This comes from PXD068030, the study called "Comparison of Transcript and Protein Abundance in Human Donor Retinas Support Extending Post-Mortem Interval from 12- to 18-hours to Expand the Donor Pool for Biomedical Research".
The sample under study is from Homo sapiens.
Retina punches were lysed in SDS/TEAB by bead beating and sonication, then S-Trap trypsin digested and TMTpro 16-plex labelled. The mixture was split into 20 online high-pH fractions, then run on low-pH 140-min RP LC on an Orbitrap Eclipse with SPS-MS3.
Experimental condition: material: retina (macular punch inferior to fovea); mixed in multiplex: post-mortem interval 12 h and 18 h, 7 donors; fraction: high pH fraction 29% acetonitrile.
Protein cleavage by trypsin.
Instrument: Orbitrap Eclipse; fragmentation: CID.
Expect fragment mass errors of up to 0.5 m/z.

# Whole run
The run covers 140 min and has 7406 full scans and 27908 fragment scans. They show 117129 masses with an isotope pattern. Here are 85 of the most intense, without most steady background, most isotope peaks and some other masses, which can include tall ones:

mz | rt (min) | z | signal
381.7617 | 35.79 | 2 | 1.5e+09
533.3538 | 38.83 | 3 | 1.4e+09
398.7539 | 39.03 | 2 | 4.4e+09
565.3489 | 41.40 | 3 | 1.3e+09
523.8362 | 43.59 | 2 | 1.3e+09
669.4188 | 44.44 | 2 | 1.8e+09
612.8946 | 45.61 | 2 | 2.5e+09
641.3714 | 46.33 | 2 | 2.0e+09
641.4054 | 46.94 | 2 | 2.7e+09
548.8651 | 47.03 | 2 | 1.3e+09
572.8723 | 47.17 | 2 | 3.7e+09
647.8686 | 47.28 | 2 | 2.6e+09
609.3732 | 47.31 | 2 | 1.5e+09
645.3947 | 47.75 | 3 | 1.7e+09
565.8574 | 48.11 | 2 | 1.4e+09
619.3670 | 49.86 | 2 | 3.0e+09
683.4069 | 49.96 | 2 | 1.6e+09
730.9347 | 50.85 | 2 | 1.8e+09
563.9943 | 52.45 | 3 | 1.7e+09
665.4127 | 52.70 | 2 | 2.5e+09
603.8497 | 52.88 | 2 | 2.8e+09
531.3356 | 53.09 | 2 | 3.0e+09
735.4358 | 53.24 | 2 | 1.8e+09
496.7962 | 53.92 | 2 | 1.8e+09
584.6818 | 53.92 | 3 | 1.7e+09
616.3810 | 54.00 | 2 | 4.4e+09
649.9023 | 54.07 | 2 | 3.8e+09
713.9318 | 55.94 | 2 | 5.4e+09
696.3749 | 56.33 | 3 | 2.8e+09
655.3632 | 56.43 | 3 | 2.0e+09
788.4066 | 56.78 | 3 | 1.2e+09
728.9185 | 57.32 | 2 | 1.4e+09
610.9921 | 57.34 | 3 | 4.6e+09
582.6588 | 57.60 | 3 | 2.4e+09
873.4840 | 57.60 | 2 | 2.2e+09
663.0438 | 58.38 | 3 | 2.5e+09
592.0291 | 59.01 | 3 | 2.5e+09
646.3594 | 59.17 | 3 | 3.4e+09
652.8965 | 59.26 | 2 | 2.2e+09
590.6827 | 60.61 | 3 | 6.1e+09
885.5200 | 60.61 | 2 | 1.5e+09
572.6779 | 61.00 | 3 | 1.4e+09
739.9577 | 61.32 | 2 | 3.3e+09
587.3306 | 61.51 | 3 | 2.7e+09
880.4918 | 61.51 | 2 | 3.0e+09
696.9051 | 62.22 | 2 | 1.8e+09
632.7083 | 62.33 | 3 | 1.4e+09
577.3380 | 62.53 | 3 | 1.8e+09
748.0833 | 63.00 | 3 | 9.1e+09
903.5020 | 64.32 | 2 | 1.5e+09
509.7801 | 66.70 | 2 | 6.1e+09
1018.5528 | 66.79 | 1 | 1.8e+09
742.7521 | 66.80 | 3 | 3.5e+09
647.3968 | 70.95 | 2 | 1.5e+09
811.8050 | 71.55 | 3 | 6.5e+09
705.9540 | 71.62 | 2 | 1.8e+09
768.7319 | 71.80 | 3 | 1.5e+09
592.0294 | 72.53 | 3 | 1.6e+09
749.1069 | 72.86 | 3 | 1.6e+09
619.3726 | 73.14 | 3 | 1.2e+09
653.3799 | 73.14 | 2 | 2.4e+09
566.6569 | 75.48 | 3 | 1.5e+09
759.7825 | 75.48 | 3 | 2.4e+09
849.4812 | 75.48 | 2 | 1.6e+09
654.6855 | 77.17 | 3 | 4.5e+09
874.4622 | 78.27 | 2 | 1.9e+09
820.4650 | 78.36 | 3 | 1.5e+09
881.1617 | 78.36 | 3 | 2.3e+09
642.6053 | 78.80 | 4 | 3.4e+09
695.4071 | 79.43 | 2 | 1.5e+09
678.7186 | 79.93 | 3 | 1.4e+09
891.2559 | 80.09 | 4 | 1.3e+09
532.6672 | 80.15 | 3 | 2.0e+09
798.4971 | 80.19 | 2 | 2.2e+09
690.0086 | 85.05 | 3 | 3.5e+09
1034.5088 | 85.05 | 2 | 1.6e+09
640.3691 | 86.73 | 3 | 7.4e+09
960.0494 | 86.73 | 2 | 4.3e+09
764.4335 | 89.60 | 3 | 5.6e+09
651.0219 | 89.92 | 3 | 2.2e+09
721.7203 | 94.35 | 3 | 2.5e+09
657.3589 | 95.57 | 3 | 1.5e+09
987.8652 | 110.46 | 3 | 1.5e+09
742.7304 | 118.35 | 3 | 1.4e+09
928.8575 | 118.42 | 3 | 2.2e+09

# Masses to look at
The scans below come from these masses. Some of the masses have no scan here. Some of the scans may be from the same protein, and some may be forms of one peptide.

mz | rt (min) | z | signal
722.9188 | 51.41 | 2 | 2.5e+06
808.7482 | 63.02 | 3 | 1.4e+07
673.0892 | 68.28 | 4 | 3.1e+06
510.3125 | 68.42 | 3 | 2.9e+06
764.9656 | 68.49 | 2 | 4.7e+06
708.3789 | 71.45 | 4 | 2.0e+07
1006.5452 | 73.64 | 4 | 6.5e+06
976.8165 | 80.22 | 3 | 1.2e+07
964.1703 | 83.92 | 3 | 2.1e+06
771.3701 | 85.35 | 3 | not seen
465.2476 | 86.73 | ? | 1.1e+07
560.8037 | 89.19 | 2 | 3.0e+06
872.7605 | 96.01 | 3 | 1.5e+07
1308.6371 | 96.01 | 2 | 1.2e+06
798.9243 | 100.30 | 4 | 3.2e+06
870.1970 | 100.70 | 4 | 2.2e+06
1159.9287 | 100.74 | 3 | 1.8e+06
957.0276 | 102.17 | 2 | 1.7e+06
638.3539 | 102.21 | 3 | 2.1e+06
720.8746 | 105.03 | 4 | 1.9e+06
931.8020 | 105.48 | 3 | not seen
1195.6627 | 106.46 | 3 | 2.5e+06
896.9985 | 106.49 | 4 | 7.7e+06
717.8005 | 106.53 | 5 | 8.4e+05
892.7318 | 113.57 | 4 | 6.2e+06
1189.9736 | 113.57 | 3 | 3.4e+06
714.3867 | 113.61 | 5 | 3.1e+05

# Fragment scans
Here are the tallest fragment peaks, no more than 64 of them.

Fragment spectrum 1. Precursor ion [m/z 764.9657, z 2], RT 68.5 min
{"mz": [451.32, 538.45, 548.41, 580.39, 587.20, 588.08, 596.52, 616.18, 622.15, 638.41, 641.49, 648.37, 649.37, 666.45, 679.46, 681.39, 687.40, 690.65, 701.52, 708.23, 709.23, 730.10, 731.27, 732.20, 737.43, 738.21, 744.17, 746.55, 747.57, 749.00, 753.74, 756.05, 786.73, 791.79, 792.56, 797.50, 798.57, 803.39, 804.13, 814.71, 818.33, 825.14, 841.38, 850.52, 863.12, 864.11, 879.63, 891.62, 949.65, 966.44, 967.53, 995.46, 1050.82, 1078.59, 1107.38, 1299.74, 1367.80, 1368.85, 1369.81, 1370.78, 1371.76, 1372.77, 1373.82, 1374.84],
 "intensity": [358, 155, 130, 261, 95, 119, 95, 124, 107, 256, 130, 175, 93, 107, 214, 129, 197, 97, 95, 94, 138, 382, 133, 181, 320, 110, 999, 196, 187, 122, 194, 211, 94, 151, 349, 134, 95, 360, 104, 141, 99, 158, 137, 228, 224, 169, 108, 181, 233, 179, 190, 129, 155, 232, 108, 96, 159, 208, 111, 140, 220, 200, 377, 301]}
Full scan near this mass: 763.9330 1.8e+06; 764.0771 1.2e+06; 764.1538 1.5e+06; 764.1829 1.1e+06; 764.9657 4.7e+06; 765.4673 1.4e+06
Peak assignments: 451.32 (y1 +K[TMTpro]), 580.39 (y2 +E), 679.46 (y3 +V), 792.56 (y4 +L), 891.62 (y5 +V), 638.41 (b3 +[TMTpro]-GFE), 737.43 (b4 +V), 850.52 (b5 +L), 949.65 (b6 +V), 1078.59 (b7 +E), 756.05 (parent-18^2)
Interpretation: [TMTpro]-GFEVLVEK[TMTpro] (confident, 99%)

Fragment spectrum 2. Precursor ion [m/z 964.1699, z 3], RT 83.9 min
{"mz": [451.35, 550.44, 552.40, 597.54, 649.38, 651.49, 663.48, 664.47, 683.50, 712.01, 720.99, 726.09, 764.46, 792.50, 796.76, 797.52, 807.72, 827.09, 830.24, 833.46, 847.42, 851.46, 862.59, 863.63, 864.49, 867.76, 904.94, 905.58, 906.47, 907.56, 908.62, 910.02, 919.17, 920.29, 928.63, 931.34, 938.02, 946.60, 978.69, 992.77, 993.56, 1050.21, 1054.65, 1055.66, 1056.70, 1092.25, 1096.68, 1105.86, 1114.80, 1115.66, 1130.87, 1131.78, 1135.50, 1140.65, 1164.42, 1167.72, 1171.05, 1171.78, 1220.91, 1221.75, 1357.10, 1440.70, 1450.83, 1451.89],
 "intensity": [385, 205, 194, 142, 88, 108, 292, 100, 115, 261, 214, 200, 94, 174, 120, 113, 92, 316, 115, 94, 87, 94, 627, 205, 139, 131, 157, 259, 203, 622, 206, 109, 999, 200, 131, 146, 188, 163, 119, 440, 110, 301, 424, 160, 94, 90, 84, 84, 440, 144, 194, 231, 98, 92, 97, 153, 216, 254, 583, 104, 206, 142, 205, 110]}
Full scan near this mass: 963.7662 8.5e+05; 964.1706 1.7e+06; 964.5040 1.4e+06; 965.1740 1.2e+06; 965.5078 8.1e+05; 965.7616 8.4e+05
Peak assignments: 451.35 (y1 +K[TMTpro]), 550.44 (y2 +V), 663.48 (y3 +L), 792.50 (y4 +E), 907.56 (y5 +N[Deamidated]), 1054.65 (y6 +F), 1167.72 (y7 +L), 1450.83 (y10 +PDA), 726.09 (y10^2), 683.50 (b4), 597.54 (b8^2), 1440.70 (b10 +SC[Carbamidomethyl]), 720.99 (b10^2), 827.09 (b12^2 +PD), 862.59 (b13^2 +A), 919.17 (b14^2 +L), 992.77 (b15^2 +F), 1050.21 (b16^2 +N[Deamidated]), 1114.80 (b17^2 +E), 1171.05 (b18^2 +L), 1220.91 (b19^2 +V), 712.01 (b10-18^2), 910.02 (b14-18^2), 664.47 (y3 M+1), 908.62 (y5 M+1), 1055.66 (y6 M+1), 1451.89 (y10 M+1)
Interpretation: [TMTpro]-AAHVFFTDSC[Carbamidomethyl]PDALFN[Deamidated]ELVK[TMTpro] (confident, 98%)

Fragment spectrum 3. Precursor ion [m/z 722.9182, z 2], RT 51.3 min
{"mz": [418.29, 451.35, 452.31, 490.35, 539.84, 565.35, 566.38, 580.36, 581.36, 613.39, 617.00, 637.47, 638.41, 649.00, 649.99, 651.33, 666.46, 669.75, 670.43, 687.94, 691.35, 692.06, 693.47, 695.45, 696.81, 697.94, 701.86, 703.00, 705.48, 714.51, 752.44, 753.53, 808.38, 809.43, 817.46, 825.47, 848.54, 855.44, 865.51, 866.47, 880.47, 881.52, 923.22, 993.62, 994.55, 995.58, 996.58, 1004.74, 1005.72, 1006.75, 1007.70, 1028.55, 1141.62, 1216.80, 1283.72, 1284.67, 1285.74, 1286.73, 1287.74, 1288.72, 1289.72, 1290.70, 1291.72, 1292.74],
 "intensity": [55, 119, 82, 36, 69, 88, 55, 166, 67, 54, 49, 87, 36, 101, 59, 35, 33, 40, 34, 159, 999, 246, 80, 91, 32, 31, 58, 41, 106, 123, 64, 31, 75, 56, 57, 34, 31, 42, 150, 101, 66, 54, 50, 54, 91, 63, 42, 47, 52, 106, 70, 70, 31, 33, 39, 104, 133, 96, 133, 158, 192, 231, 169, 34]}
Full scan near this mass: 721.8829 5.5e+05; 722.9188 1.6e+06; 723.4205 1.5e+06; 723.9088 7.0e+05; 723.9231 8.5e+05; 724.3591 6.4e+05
Peak assignments: 451.35 (y1 +K[TMTpro]), 580.36 (y2 +E), 637.47 (y3 +G), 752.44 (y4 +D), 880.47 (y5 +Q), 418.29 (b1 +[TMTpro]-L), 565.35 (b2 +F), 693.47 (b3 +Q), 808.38 (b4 +D), 865.51 (b5 +G), 994.55 (b6 +E), 848.54 (b5-17), 581.36 (y2 M+1), 638.41 (y3 M+1), 753.53 (y4 M+1), 866.47 (b5 M+1), 995.58 (b6 M+1)
Interpretation: [TMTpro]-LFQDGEK[TMTpro] (probable, 90%)

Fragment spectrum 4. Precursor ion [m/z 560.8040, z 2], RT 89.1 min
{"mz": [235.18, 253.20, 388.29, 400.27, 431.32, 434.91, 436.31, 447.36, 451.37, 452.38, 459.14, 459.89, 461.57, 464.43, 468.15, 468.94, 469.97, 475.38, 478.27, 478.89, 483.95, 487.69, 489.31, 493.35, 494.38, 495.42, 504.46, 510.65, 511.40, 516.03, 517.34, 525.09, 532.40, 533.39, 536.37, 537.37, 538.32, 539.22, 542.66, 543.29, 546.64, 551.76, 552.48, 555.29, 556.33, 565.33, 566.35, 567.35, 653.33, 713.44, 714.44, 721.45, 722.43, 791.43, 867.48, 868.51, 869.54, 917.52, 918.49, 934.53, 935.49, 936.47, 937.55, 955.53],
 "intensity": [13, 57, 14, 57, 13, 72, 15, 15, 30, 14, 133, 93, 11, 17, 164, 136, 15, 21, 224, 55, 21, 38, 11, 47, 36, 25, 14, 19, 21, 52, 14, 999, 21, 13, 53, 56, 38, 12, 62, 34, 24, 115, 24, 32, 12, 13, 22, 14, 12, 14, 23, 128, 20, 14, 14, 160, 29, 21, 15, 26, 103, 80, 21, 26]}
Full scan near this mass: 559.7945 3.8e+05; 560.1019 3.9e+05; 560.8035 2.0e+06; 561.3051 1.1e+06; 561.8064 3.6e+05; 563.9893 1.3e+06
Peak assignments: 253.20 (y2 +SF), 400.27 (y3 +F), 468.15 (b1 +[TMTpro]-Y), 525.09 (b2 +G), 721.45 (b4 +PV), 868.51 (b5 +F), 955.53 (b6 +S), 551.76 (parent-18^2), 722.43 (b4 M+1), 869.54 (b5 M+1)
Interpretation: [TMTpro]-YGPVFSF (probable, 95%)

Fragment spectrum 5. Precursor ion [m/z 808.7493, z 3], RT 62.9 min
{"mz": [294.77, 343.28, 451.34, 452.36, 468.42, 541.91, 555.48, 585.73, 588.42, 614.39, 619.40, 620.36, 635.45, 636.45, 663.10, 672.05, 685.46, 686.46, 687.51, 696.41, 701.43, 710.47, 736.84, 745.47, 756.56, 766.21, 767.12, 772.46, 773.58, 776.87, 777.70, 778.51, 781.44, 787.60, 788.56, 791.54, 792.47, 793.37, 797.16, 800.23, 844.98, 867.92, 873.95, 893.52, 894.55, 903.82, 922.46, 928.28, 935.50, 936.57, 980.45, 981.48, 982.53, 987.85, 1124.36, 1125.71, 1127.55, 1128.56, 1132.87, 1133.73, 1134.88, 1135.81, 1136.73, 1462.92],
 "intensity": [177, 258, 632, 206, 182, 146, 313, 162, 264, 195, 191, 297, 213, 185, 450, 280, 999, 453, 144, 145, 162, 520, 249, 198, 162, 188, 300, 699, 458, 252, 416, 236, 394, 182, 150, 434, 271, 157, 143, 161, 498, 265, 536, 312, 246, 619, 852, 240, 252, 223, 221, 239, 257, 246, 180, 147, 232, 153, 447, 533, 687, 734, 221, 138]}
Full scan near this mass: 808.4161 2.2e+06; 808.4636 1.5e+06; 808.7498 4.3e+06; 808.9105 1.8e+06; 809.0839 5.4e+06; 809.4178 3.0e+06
Peak assignments: 451.34 (y1 +K[TMTpro]), 588.42 (y2 +H), 294.77 (y2^2), 685.46 (y3 +P), 343.28 (y3^2), 772.46 (y4 +S), 935.50 (y5 +Y), 468.42 (y5^2), 541.91 (y6^2 +F), 620.36 (b3 +[TMTpro]-SLD), 893.52 (b6 +SAD), 980.45 (b7 +S), 1127.55 (b8 +F), 672.05 (b10^2 +QS), 745.47 (b11^2 +F), 987.85 (b15^2), 555.48 (b8-18^2), 619.40 (b9-18^2), 663.10 (b10-18^2), 452.36 (y1 M+1), 686.46 (y3 M+1), 1128.56 (b8 M+1)
Interpretation: [TMTpro]-SLDSADSFQSFYSPHK[TMTpro] (confident, 99%)

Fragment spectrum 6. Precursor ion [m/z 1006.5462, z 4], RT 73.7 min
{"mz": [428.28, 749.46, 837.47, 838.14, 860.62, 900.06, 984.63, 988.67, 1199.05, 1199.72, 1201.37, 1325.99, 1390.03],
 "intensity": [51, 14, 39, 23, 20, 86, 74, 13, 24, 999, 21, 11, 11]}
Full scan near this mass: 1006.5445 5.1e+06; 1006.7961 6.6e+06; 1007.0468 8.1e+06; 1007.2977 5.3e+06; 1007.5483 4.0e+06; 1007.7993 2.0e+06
Peak assignments: 428.28 (y4), 860.62 (y5 +K[TMTpro]), 988.67 (y6 +Q), 749.46 (b4), 837.47 (b10^2), 1199.72 (b24^3)
Interpretation: [TMTpro]-TVMIPGPQLK[TMTpro]PEEEYEEAQGEAQK[TMTpro]PQLA (probable, 90%)

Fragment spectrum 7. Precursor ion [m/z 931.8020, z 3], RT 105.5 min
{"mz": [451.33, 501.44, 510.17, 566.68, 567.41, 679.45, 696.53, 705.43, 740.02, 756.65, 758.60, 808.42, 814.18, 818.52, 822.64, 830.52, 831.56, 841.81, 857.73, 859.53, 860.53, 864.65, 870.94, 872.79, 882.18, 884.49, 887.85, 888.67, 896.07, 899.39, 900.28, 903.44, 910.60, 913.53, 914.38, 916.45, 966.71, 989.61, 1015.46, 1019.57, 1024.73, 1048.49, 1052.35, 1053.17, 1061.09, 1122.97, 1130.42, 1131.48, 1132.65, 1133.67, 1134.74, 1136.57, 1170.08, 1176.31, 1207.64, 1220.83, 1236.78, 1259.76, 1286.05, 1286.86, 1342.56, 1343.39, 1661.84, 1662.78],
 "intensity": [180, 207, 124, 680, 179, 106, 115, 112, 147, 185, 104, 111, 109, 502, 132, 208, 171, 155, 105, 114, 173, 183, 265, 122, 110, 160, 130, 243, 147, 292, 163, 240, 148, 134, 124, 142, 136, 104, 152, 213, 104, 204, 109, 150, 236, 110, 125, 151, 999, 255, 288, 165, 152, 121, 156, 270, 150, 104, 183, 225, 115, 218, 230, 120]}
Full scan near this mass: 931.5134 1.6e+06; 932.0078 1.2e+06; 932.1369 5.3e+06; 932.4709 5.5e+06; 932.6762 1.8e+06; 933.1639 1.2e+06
Peak assignments: 859.53 (y8), 916.45 (y9 +G), 1661.84 (y16), 1019.57 (b8), 1132.65 (b9 +I), 566.68 (b9^2), 1286.86 (b11 +PG), 1061.09 (b19^2), 1134.74 (b20^2 +F), 1170.08 (b21^2 +A), 1220.83 (b22^2 +T), 1133.67 (b9 M+1), 1662.78 (y16 M+1)
Interpretation: [TMTpro]-LGGSAESLIPGFQSTQGDAFATTSF (possible, 60%); or another sequence or form (possible, 40%)

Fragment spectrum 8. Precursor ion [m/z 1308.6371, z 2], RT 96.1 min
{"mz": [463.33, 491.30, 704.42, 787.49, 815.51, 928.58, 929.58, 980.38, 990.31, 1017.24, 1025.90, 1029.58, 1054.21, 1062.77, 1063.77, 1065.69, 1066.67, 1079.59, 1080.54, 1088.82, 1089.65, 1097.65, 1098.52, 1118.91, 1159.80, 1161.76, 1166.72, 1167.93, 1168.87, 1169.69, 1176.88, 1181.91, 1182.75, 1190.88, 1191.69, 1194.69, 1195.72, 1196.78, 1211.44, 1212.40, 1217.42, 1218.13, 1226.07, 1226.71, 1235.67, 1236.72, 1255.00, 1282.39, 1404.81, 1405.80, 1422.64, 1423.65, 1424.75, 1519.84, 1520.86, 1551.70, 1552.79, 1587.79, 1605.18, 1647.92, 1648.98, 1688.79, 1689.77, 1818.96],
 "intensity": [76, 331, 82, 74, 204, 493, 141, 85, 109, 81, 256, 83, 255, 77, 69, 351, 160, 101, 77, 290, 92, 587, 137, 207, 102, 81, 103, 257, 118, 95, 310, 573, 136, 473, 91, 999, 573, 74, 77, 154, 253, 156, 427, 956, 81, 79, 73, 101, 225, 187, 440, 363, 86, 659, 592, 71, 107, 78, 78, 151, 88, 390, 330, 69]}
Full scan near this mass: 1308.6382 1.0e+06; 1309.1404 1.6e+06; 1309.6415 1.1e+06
Peak assignments: 1212.40 (y11), 1422.64 (y13 +PL), 1551.70 (y14 +E), 1688.79 (y15 +H), 491.30 (b1 +[TMTpro]-W), 815.51 (b4 +PNL), 928.58 (b5 +I), 1065.69 (b6 +H), 1194.69 (b7 +E), 1404.81 (b9 +PL), 1519.84 (b10 +D), 1647.92 (b11 +Q), 1818.96 (b13 +GN), 990.31 (b14^2 +C[Carbamidomethyl]), 1054.21 (b16^2 +AG), 1190.88 (b18^2 +SW), 1226.07 (b19^2 +A), 463.33 (a1), 787.49 (a4), 1166.72 (a7), 1097.65 (y10 or b17^2), 929.58 (b5 M+1), 1066.67 (b6 M+1), 1195.72 (b7 M+1), 1405.80 (b9 M+1), 1423.65 (y13 M+1), 1520.86 (b10 M+1), 1648.98 (b11 M+1), 1689.77 (y15 M+1)
Interpretation: [TMTpro]-WPNLIHEPLDQGNC[Carbamidomethyl]AGSWAF (confident, 99%)

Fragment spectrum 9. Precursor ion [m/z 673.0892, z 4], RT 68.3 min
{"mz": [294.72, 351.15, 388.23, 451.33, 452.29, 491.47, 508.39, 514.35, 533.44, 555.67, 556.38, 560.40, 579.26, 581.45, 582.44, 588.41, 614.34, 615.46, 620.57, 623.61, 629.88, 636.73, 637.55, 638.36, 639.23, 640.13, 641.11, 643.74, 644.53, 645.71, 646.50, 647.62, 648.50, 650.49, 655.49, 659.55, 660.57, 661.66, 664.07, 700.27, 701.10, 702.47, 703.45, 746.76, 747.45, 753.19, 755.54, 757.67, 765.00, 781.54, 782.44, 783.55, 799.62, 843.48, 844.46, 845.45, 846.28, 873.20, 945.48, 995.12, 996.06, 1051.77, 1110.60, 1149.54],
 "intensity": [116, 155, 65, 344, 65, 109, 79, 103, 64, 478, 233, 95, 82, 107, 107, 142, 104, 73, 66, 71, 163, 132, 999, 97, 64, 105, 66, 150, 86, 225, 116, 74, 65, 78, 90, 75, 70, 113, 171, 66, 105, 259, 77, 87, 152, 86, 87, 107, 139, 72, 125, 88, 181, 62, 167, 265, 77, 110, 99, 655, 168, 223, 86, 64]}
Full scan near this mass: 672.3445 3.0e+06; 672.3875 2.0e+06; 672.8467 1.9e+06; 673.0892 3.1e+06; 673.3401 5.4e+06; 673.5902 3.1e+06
Peak assignments: 451.33 (y1 +K[TMTpro]), 588.41 (y2 +H), 294.72 (y2^2), 581.45 (y8^2), 645.71 (y9^2 +E), 702.47 (y10^2 +L), 799.62 (y12^2 +GH), 533.44 (y12^3), 873.20 (y13^2 +F), 757.67 (y17^3), 782.44 (b4), 945.48 (b5 +Y), 1149.54 (b7 +FG), 643.74 (b8^2 +H), 700.27 (b9^2 +L), 765.00 (b10^2 +E), 995.12 (b15^2), 1051.77 (b16^2 +L), 650.49 (b3-18), 452.29 (y1 M+1)
Interpretation: [TMTpro]-DFTNYFGHLEGC[Carbamidomethyl]GADLHK[TMTpro] (confident, 99%)

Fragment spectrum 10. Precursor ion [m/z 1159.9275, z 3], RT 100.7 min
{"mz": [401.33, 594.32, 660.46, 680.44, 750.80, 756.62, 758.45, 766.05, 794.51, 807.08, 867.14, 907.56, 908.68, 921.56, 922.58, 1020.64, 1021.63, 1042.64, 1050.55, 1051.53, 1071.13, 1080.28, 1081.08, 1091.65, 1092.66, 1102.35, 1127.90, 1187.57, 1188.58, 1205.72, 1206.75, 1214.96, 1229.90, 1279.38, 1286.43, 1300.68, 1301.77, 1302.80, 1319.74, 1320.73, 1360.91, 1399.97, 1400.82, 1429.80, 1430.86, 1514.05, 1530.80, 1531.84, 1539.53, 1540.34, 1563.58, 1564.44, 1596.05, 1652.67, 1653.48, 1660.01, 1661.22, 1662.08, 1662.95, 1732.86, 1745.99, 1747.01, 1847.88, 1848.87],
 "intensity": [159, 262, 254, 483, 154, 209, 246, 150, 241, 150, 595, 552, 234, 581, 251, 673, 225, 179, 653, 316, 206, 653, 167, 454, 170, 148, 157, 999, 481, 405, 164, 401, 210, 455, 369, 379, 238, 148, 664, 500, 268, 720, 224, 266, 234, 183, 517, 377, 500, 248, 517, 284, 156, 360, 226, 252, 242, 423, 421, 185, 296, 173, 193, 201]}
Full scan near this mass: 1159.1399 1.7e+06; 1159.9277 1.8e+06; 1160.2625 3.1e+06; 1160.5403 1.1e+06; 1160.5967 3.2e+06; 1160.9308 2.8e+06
Peak assignments: 401.33 (y3 +LIR), 758.45 (y6 +NQD), 921.56 (y7 +Y), 1050.55 (y8 +E), 1187.57 (y9 +H), 594.32 (y9^2), 1300.68 (y10 +I), 1429.80 (y11 +E), 1530.80 (y12 +T), 766.05 (y12^2), 1732.86 (y14 +AM), 867.14 (y14^2), 1847.88 (y15 +D), 1080.28 (y18^2 +PTL), 1229.90 (y21^2 +ANN), 1286.43 (y22^2 +L), 1399.97 (y25^2 +GGL), 1514.05 (y27^2 +LD), 680.44 (b3 +[TMTpro]-FLD), 794.51 (b5 +GG), 907.56 (b6 +L), 1020.64 (b7 +L), 1091.65 (b8 +A), 1205.72 (b9 +N), 1319.74 (b10 +N), 660.46 (b10^2), 1745.99 (b14), 1214.96 (b20^2), 1279.38 (b21^2 +E), 1360.91 (b22^2 +Y), 1539.53 (b25^2 +NQD), 1596.05 (b26^2 +L), 1652.67 (b27^2 +I), 1071.13 (y18-18^2), 908.68 (b6 M+1), 922.58 (y7 M+1), 1021.63 (b7 M+1), 1051.53 (y8 M+1), 1092.66 (b8 M+1), 1188.58 (y9 M+1), 1206.75 (b9 M+1), 1320.73 (b10 M+1), 1430.86 (y11 M+1), 1531.84 (y12 M+1), 1747.01 (b14 M+1), 1848.87 (y15 M+1)
Interpretation: [TMTpro]-FLDGGLLANNPTLDAMTEIHEYNQDLIR (confident, 99%)

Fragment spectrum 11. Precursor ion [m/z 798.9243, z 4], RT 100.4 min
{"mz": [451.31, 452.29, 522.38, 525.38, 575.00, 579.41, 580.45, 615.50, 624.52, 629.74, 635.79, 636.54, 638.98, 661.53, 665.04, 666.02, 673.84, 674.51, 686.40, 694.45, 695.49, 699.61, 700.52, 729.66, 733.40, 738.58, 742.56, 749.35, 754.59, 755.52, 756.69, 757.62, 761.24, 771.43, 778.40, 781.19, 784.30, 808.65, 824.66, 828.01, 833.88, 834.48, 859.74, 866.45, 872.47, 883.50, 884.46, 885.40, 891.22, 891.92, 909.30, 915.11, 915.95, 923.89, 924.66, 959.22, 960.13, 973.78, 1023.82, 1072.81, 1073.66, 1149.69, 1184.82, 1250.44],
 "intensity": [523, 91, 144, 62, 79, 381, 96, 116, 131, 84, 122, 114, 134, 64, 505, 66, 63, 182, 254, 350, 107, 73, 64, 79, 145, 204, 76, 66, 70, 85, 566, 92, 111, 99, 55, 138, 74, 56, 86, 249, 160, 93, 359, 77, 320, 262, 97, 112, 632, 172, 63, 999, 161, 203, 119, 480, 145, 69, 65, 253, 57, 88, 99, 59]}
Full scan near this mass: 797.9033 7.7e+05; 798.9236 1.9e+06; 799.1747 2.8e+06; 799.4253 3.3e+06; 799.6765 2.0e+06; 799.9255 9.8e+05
Peak assignments: 451.31 (y1 +K[TMTpro]), 522.38 (y2 +A), 579.41 (y3 +G), 694.45 (y4 +D), 525.38 (y7^2 +HSM), 575.00 (y8^2 +V), 638.98 (y9^2 +Q), 738.58 (y11^2 +QA), 973.78 (y15^2), 959.22 (b14^2), 1072.81 (b16^2 +QV), 1184.82 (b18^2 +HS), 872.47 (b5-18), 859.74 (y13^2 or b12^2), 923.89 (y14^2 or b13^2), 452.29 (y1 M+1), 580.45 (y3 M+1), 695.49 (y4 M+1)
Interpretation: [TMTpro]-ELETLQQTVEELQAQVHSMDGAK[TMTpro] (confident, 99%)

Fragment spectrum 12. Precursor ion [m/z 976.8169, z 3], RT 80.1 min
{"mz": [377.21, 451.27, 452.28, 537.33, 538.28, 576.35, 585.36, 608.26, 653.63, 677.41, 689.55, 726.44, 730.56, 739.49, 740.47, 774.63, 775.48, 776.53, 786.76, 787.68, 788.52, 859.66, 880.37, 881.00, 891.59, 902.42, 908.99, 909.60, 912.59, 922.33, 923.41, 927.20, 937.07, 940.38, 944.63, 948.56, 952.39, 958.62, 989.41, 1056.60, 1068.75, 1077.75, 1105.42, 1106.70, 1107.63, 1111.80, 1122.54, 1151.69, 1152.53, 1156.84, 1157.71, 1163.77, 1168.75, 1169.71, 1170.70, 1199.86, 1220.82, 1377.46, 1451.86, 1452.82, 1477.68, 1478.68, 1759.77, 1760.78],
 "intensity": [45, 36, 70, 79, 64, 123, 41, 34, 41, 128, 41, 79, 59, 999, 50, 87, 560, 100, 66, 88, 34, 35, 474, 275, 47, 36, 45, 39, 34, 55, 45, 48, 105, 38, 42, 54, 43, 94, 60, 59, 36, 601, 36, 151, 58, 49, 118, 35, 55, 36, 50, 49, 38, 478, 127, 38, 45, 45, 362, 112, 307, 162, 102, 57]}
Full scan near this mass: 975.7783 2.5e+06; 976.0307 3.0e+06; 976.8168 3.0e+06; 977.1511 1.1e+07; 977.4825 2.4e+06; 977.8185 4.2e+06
Peak assignments: 902.42 (y7), 989.41 (y8 +S), 1152.53 (y9 +Y), 1477.68 (y12 +PPM), 739.49 (y12^2), 1759.77 (y15 +PGQ), 880.37 (y15^2), 937.07 (y16^2 +L), 1077.75 (y19^2 +PPS), 775.48 (b4), 1056.60 (b7 +PPS), 1169.71 (b8 +L), 1451.86 (b11 +PGQ), 1151.69 (b8-18), 1157.71 (b19-18^2), 776.53 (b4 M+1), 1170.70 (b8 M+1), 1452.82 (b11 M+1), 1478.68 (y12 M+1), 1760.78 (y15 M+1)
Interpretation: [TMTpro]-LQTQPPSLPGQPPMYSGTFDC[Carbamidomethyl]FR (probable, 90%)

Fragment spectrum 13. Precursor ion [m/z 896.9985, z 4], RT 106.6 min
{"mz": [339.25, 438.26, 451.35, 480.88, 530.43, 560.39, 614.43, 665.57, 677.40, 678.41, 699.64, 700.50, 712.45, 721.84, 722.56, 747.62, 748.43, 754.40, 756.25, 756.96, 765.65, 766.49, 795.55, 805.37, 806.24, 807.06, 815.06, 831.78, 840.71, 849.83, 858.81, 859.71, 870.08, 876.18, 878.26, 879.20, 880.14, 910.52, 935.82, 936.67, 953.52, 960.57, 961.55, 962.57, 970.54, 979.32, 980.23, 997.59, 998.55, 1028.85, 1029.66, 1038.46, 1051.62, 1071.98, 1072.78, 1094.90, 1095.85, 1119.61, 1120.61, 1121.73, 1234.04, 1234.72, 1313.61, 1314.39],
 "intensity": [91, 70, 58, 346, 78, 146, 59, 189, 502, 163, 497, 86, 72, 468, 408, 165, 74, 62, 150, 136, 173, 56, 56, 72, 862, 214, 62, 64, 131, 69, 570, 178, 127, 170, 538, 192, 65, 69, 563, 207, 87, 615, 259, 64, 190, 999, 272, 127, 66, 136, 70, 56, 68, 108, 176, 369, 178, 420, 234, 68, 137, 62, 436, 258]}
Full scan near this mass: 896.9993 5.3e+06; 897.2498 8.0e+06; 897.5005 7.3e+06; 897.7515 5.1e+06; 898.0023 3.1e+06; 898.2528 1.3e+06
Peak assignments: 451.35 (y1 +K[TMTpro]), 677.40 (y3 +PE), 339.25 (y3^2), 960.57 (y6 +PDA), 480.88 (y6^2), 699.64 (y10^2), 756.25 (y11^2 +I), 878.26 (y13^2 +PF), 935.82 (y14^2 +D), 979.32 (y15^2 +S), 1028.85 (y16^2 +V), 1071.98 (y17^2 +S), 1234.04 (y20^2 +PLL), 747.62 (b5), 1119.61 (b9), 560.39 (b9^2), 665.57 (b11^2 +PL), 765.65 (b13^2 +LS), 815.06 (b14^2 +V), 858.81 (b15^2 +S), 1094.90 (b19^2), 1313.61 (b23^2), 806.24 (b14-18^2), 678.41 (y3 M+1), 961.55 (y6 M+1), 1120.61 (b9 M+1)
Interpretation: [TMTpro]-GGQTVDSGLPLLSVSDPFIPLQVPDAPEK[TMTpro] (confident, 99%)

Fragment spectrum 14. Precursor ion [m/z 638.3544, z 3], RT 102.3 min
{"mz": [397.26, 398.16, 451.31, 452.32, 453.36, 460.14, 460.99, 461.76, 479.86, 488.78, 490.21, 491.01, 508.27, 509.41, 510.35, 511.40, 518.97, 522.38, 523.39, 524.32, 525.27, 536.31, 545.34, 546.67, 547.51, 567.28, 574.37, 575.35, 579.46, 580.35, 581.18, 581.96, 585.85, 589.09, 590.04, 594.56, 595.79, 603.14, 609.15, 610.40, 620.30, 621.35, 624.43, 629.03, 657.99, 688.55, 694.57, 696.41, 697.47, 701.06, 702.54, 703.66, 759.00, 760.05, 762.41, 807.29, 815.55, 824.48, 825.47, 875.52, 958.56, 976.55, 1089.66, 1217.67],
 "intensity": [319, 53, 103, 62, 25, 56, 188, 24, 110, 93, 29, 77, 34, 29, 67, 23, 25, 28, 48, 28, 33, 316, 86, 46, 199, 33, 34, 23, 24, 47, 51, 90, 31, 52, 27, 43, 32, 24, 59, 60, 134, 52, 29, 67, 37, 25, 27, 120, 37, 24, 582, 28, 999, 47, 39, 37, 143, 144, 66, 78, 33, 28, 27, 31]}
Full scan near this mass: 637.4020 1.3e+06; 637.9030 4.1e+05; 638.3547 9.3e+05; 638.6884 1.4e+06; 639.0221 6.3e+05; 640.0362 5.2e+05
Peak assignments: 397.26 (y3 +IQH), 510.35 (y4 +L), 696.41 (y5 +W), 824.48 (y6 +Q), 762.41 (b4), 875.52 (b5 +I), 976.55 (b6 +T), 488.78 (b6^2), 1089.66 (b7 +L), 545.34 (b7^2), 1217.67 (b8 +Q), 702.54 (b9^2 +W), 759.00 (b10^2 +L), 815.55 (b11^2 +I), 958.56 (b6-18), 479.86 (b6-18^2), 536.31 (b7-18^2), 398.16 (y3 M+1), 511.40 (y4 M+1), 697.47 (y5 M+1), 825.47 (y6 M+1)
Interpretation: [TMTpro]-DNIDITLQWLIQH (confident, 99%)

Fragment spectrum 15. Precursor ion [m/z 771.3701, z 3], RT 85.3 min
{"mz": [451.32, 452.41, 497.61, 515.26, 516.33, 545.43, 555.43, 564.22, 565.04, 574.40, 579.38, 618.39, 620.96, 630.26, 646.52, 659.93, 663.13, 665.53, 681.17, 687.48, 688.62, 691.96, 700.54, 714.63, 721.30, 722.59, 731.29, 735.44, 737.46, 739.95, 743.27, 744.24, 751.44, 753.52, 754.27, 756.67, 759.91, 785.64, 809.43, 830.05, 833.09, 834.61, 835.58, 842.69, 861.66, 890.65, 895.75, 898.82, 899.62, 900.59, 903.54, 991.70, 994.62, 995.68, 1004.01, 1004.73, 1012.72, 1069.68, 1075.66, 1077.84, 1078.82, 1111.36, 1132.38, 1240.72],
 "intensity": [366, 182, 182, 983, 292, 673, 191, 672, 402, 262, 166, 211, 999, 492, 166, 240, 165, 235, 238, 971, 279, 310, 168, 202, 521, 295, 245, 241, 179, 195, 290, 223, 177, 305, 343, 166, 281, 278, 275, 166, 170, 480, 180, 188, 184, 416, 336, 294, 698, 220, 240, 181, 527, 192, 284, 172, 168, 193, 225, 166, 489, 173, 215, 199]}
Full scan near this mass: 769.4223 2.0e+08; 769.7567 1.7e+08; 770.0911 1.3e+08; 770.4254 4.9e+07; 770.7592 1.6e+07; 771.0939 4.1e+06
Peak assignments: 515.26 (y4), 630.26 (y5 +D), 1132.38 (y10), 659.93 (y11^2 +W), 739.95 (y12^2 +C[Carbamidomethyl]), 574.40 (b3 +[TMTpro]-GLV), 687.48 (b4 +I), 834.61 (b5 +F), 994.62 (b6 +C[Carbamidomethyl]), 899.62 (b13^2), 1012.72 (b15^2 +PE), 1069.68 (b16^2 +N), 833.09 (b12-18^2), 890.65 (b13-18^2), 516.33 (y4 M+1), 688.62 (b4 M+1), 835.58 (b5 M+1), 995.68 (b6 M+1)
Interpretation: [TMTpro]-GLVIFC[Carbamidomethyl]WGDDTNDPENR (confident, 99%)

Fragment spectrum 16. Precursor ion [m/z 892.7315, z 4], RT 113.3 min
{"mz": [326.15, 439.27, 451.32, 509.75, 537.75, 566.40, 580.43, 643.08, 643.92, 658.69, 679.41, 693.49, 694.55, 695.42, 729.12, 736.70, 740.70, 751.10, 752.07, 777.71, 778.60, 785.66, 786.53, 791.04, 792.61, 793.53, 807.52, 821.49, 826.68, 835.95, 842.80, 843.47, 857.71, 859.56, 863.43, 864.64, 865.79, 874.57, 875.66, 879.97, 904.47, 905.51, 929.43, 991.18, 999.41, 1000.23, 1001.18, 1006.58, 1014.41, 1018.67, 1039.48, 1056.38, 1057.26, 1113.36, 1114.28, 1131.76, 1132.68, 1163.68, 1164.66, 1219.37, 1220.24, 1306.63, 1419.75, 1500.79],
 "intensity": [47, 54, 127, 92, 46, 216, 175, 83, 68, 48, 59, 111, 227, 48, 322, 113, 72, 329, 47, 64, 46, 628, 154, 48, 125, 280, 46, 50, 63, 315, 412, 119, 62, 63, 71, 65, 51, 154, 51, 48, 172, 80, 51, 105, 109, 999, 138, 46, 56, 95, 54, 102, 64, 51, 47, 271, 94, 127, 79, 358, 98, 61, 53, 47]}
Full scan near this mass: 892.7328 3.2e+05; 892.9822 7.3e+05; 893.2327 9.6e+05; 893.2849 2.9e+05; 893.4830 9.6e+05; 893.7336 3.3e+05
Peak assignments: 451.32 (y1 +K[TMTpro]), 580.43 (y2 +E), 693.49 (y3 +I), 792.61 (y4 +V), 1000.23 (y16^2), 1113.36 (y18^2 +LL), 1219.37 (y20^2 +PD), 1018.67 (b7), 1131.76 (b8 +L), 566.40 (b8^2), 729.12 (b11^2 +PDL), 785.66 (b12^2 +L), 1056.38 (b17^2), 991.18 (y16-18^2), 1132.68 (b8 M+1)
Interpretation: [TMTpro]-SPDTSLLLPDLLPMTDPFGSTSDAVIEK[TMTpro] (probable, 90%)

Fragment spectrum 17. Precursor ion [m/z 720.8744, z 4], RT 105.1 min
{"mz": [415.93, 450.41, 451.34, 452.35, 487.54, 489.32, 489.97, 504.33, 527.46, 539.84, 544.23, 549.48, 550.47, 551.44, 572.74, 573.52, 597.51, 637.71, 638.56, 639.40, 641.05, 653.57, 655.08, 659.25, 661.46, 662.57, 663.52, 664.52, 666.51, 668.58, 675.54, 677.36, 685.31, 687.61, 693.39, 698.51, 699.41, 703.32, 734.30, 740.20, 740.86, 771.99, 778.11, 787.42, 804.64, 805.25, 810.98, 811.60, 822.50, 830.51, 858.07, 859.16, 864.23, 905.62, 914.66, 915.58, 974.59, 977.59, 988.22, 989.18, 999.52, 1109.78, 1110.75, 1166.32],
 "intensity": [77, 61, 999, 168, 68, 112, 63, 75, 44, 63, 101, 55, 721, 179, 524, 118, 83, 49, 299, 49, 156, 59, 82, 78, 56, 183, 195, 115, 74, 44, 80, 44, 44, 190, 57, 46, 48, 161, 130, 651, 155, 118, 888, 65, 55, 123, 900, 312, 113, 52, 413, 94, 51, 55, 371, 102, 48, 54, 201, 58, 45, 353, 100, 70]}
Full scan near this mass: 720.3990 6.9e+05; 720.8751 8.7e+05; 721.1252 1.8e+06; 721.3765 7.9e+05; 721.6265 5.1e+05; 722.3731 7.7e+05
Compared with scan 2, this peptide measures about 10.02 Da lighter. Shared peaks include that scan's b8^2, y1, y2 and y3. Moved by the same mass, divided by the ion's charge: scan 2's b12^2 to 822.50, b13^2 to 858.07, b14^2 to 914.66, b15^2 to 988.22, b17^2 to 1109.78.
Peak assignments: 451.34 (y1 +K[TMTpro]), 550.47 (y2 +V), 663.52 (y3 +L), 527.46 (y6^2 +FNE), 830.51 (b5), 415.93 (b5^2), 977.59 (b6 +F), 489.32 (b6^2), 539.84 (b7^2 +T), 597.51 (b8^2 +D), 641.05 (b9^2 +S), 822.50 (b12^2 +C[Trioxidation]PD), 858.07 (b13^2 +A), 914.66 (b14^2 +L), 988.22 (b15^2 +F), 1109.78 (b17^2 +NE), 1166.32 (b18^2 +L), 452.35 (y1 M+1), 551.44 (y2 M+1)
Interpretation: [TMTpro]-AAHVFFTDSC[Trioxidation]PDALFNELVK[TMTpro] (likely, 75%); or another sequence or form (unlikely, 25%)

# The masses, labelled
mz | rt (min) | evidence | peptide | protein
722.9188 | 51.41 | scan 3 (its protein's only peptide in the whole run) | [TMTpro]-LFQDGEK[TMTpro] | TMEM203 (rests on one peptide)
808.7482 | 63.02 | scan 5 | [TMTpro]-SLDSADSFQSFYSPHK[TMTpro] | STXBP1
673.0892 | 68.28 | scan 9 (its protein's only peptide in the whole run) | [TMTpro]-DFTNYFGHLEGC[Carbamidomethyl]GADLHK[TMTpro] | ZZEF1 (rests on one peptide)
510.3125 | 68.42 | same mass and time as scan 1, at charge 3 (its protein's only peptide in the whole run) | [TMTpro]-GFEVLVEK[TMTpro] | MTMR2 (rests on one peptide)
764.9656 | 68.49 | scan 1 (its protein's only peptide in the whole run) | [TMTpro]-GFEVLVEK[TMTpro] | MTMR2 (rests on one peptide)
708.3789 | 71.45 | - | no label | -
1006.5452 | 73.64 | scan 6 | [TMTpro]-TVMIPGPQLK[TMTpro]PEEEYEEAQGEAQK[TMTpro]PQLA | MRPL45
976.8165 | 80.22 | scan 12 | [TMTpro]-LQTQPPSLPGQPPMYSGTFDC[Carbamidomethyl]FR | SLC25A20
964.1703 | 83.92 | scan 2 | [TMTpro]-AAHVFFTDSC[Carbamidomethyl]PDALFN[Deamidated]ELVK[TMTpro] | STXBP1
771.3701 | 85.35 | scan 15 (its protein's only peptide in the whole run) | [TMTpro]-GLVIFC[Carbamidomethyl]WGDDTNDPENR | GPCPD1 (rests on one peptide)
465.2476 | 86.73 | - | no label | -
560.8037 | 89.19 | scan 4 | [TMTpro]-YGPVFSF | CYP51A1
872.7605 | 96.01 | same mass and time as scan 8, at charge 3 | [TMTpro]-WPNLIHEPLDQGNC[Carbamidomethyl]AGSWAF | TINAGL1
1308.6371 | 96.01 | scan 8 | [TMTpro]-WPNLIHEPLDQGNC[Carbamidomethyl]AGSWAF | TINAGL1
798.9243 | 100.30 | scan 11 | [TMTpro]-ELETLQQTVEELQAQVHSMDGAK[TMTpro] | GRIPAP1
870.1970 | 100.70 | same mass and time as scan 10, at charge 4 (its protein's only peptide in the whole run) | [TMTpro]-FLDGGLLANNPTLDAMTEIHEYNQDLIR | PLA2G6 (rests on one peptide)
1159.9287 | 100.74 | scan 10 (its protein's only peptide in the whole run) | [TMTpro]-FLDGGLLANNPTLDAMTEIHEYNQDLIR | PLA2G6 (rests on one peptide)
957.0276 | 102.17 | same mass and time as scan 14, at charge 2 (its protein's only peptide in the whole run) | [TMTpro]-DNIDITLQWLIQH | ARL8A (or a close relative) (rests on one peptide)
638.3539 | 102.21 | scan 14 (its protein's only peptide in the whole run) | [TMTpro]-DNIDITLQWLIQH | ARL8A (or a close relative) (rests on one peptide)
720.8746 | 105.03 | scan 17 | [TMTpro]-AAHVFFTDSC[Trioxidation]PDALFNELVK[TMTpro] (uncertain) | STXBP1, if the peptide is right
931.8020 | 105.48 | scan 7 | [TMTpro]-LGGSAESLIPGFQSTQGDAFATTSF (uncertain) | AAK1, if the peptide is right
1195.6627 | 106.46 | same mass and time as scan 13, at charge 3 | [TMTpro]-GGQTVDSGLPLLSVSDPFIPLQVPDAPEK[TMTpro] | AAK1
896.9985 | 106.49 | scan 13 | [TMTpro]-GGQTVDSGLPLLSVSDPFIPLQVPDAPEK[TMTpro] | AAK1
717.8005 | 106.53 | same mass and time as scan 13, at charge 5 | [TMTpro]-GGQTVDSGLPLLSVSDPFIPLQVPDAPEK[TMTpro] | AAK1
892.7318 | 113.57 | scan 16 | [TMTpro]-SPDTSLLLPDLLPMTDPFGSTSDAVIEK[TMTpro] | AAK1
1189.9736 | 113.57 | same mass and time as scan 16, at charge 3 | [TMTpro]-SPDTSLLLPDLLPMTDPFGSTSDAVIEK[TMTpro] | AAK1
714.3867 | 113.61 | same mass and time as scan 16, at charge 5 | [TMTpro]-SPDTSLLLPDLLPMTDPFGSTSDAVIEK[TMTpro] | AAK1

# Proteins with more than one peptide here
- Scans 2 and 5: 2 peptides of Syntaxin-binding protein 1 (STXBP1, P61764). These scans cover residues 101-120 and 146-161 of its 594 residues. Scan 17 may belong here too.
- Scans 13 and 16: 2 peptides of AP2-associated protein kinase 1 (AAK1, Q2M2I8). These scans cover residues 762-790 and 797-824 of its 961 residues. Scan 7 may belong here too.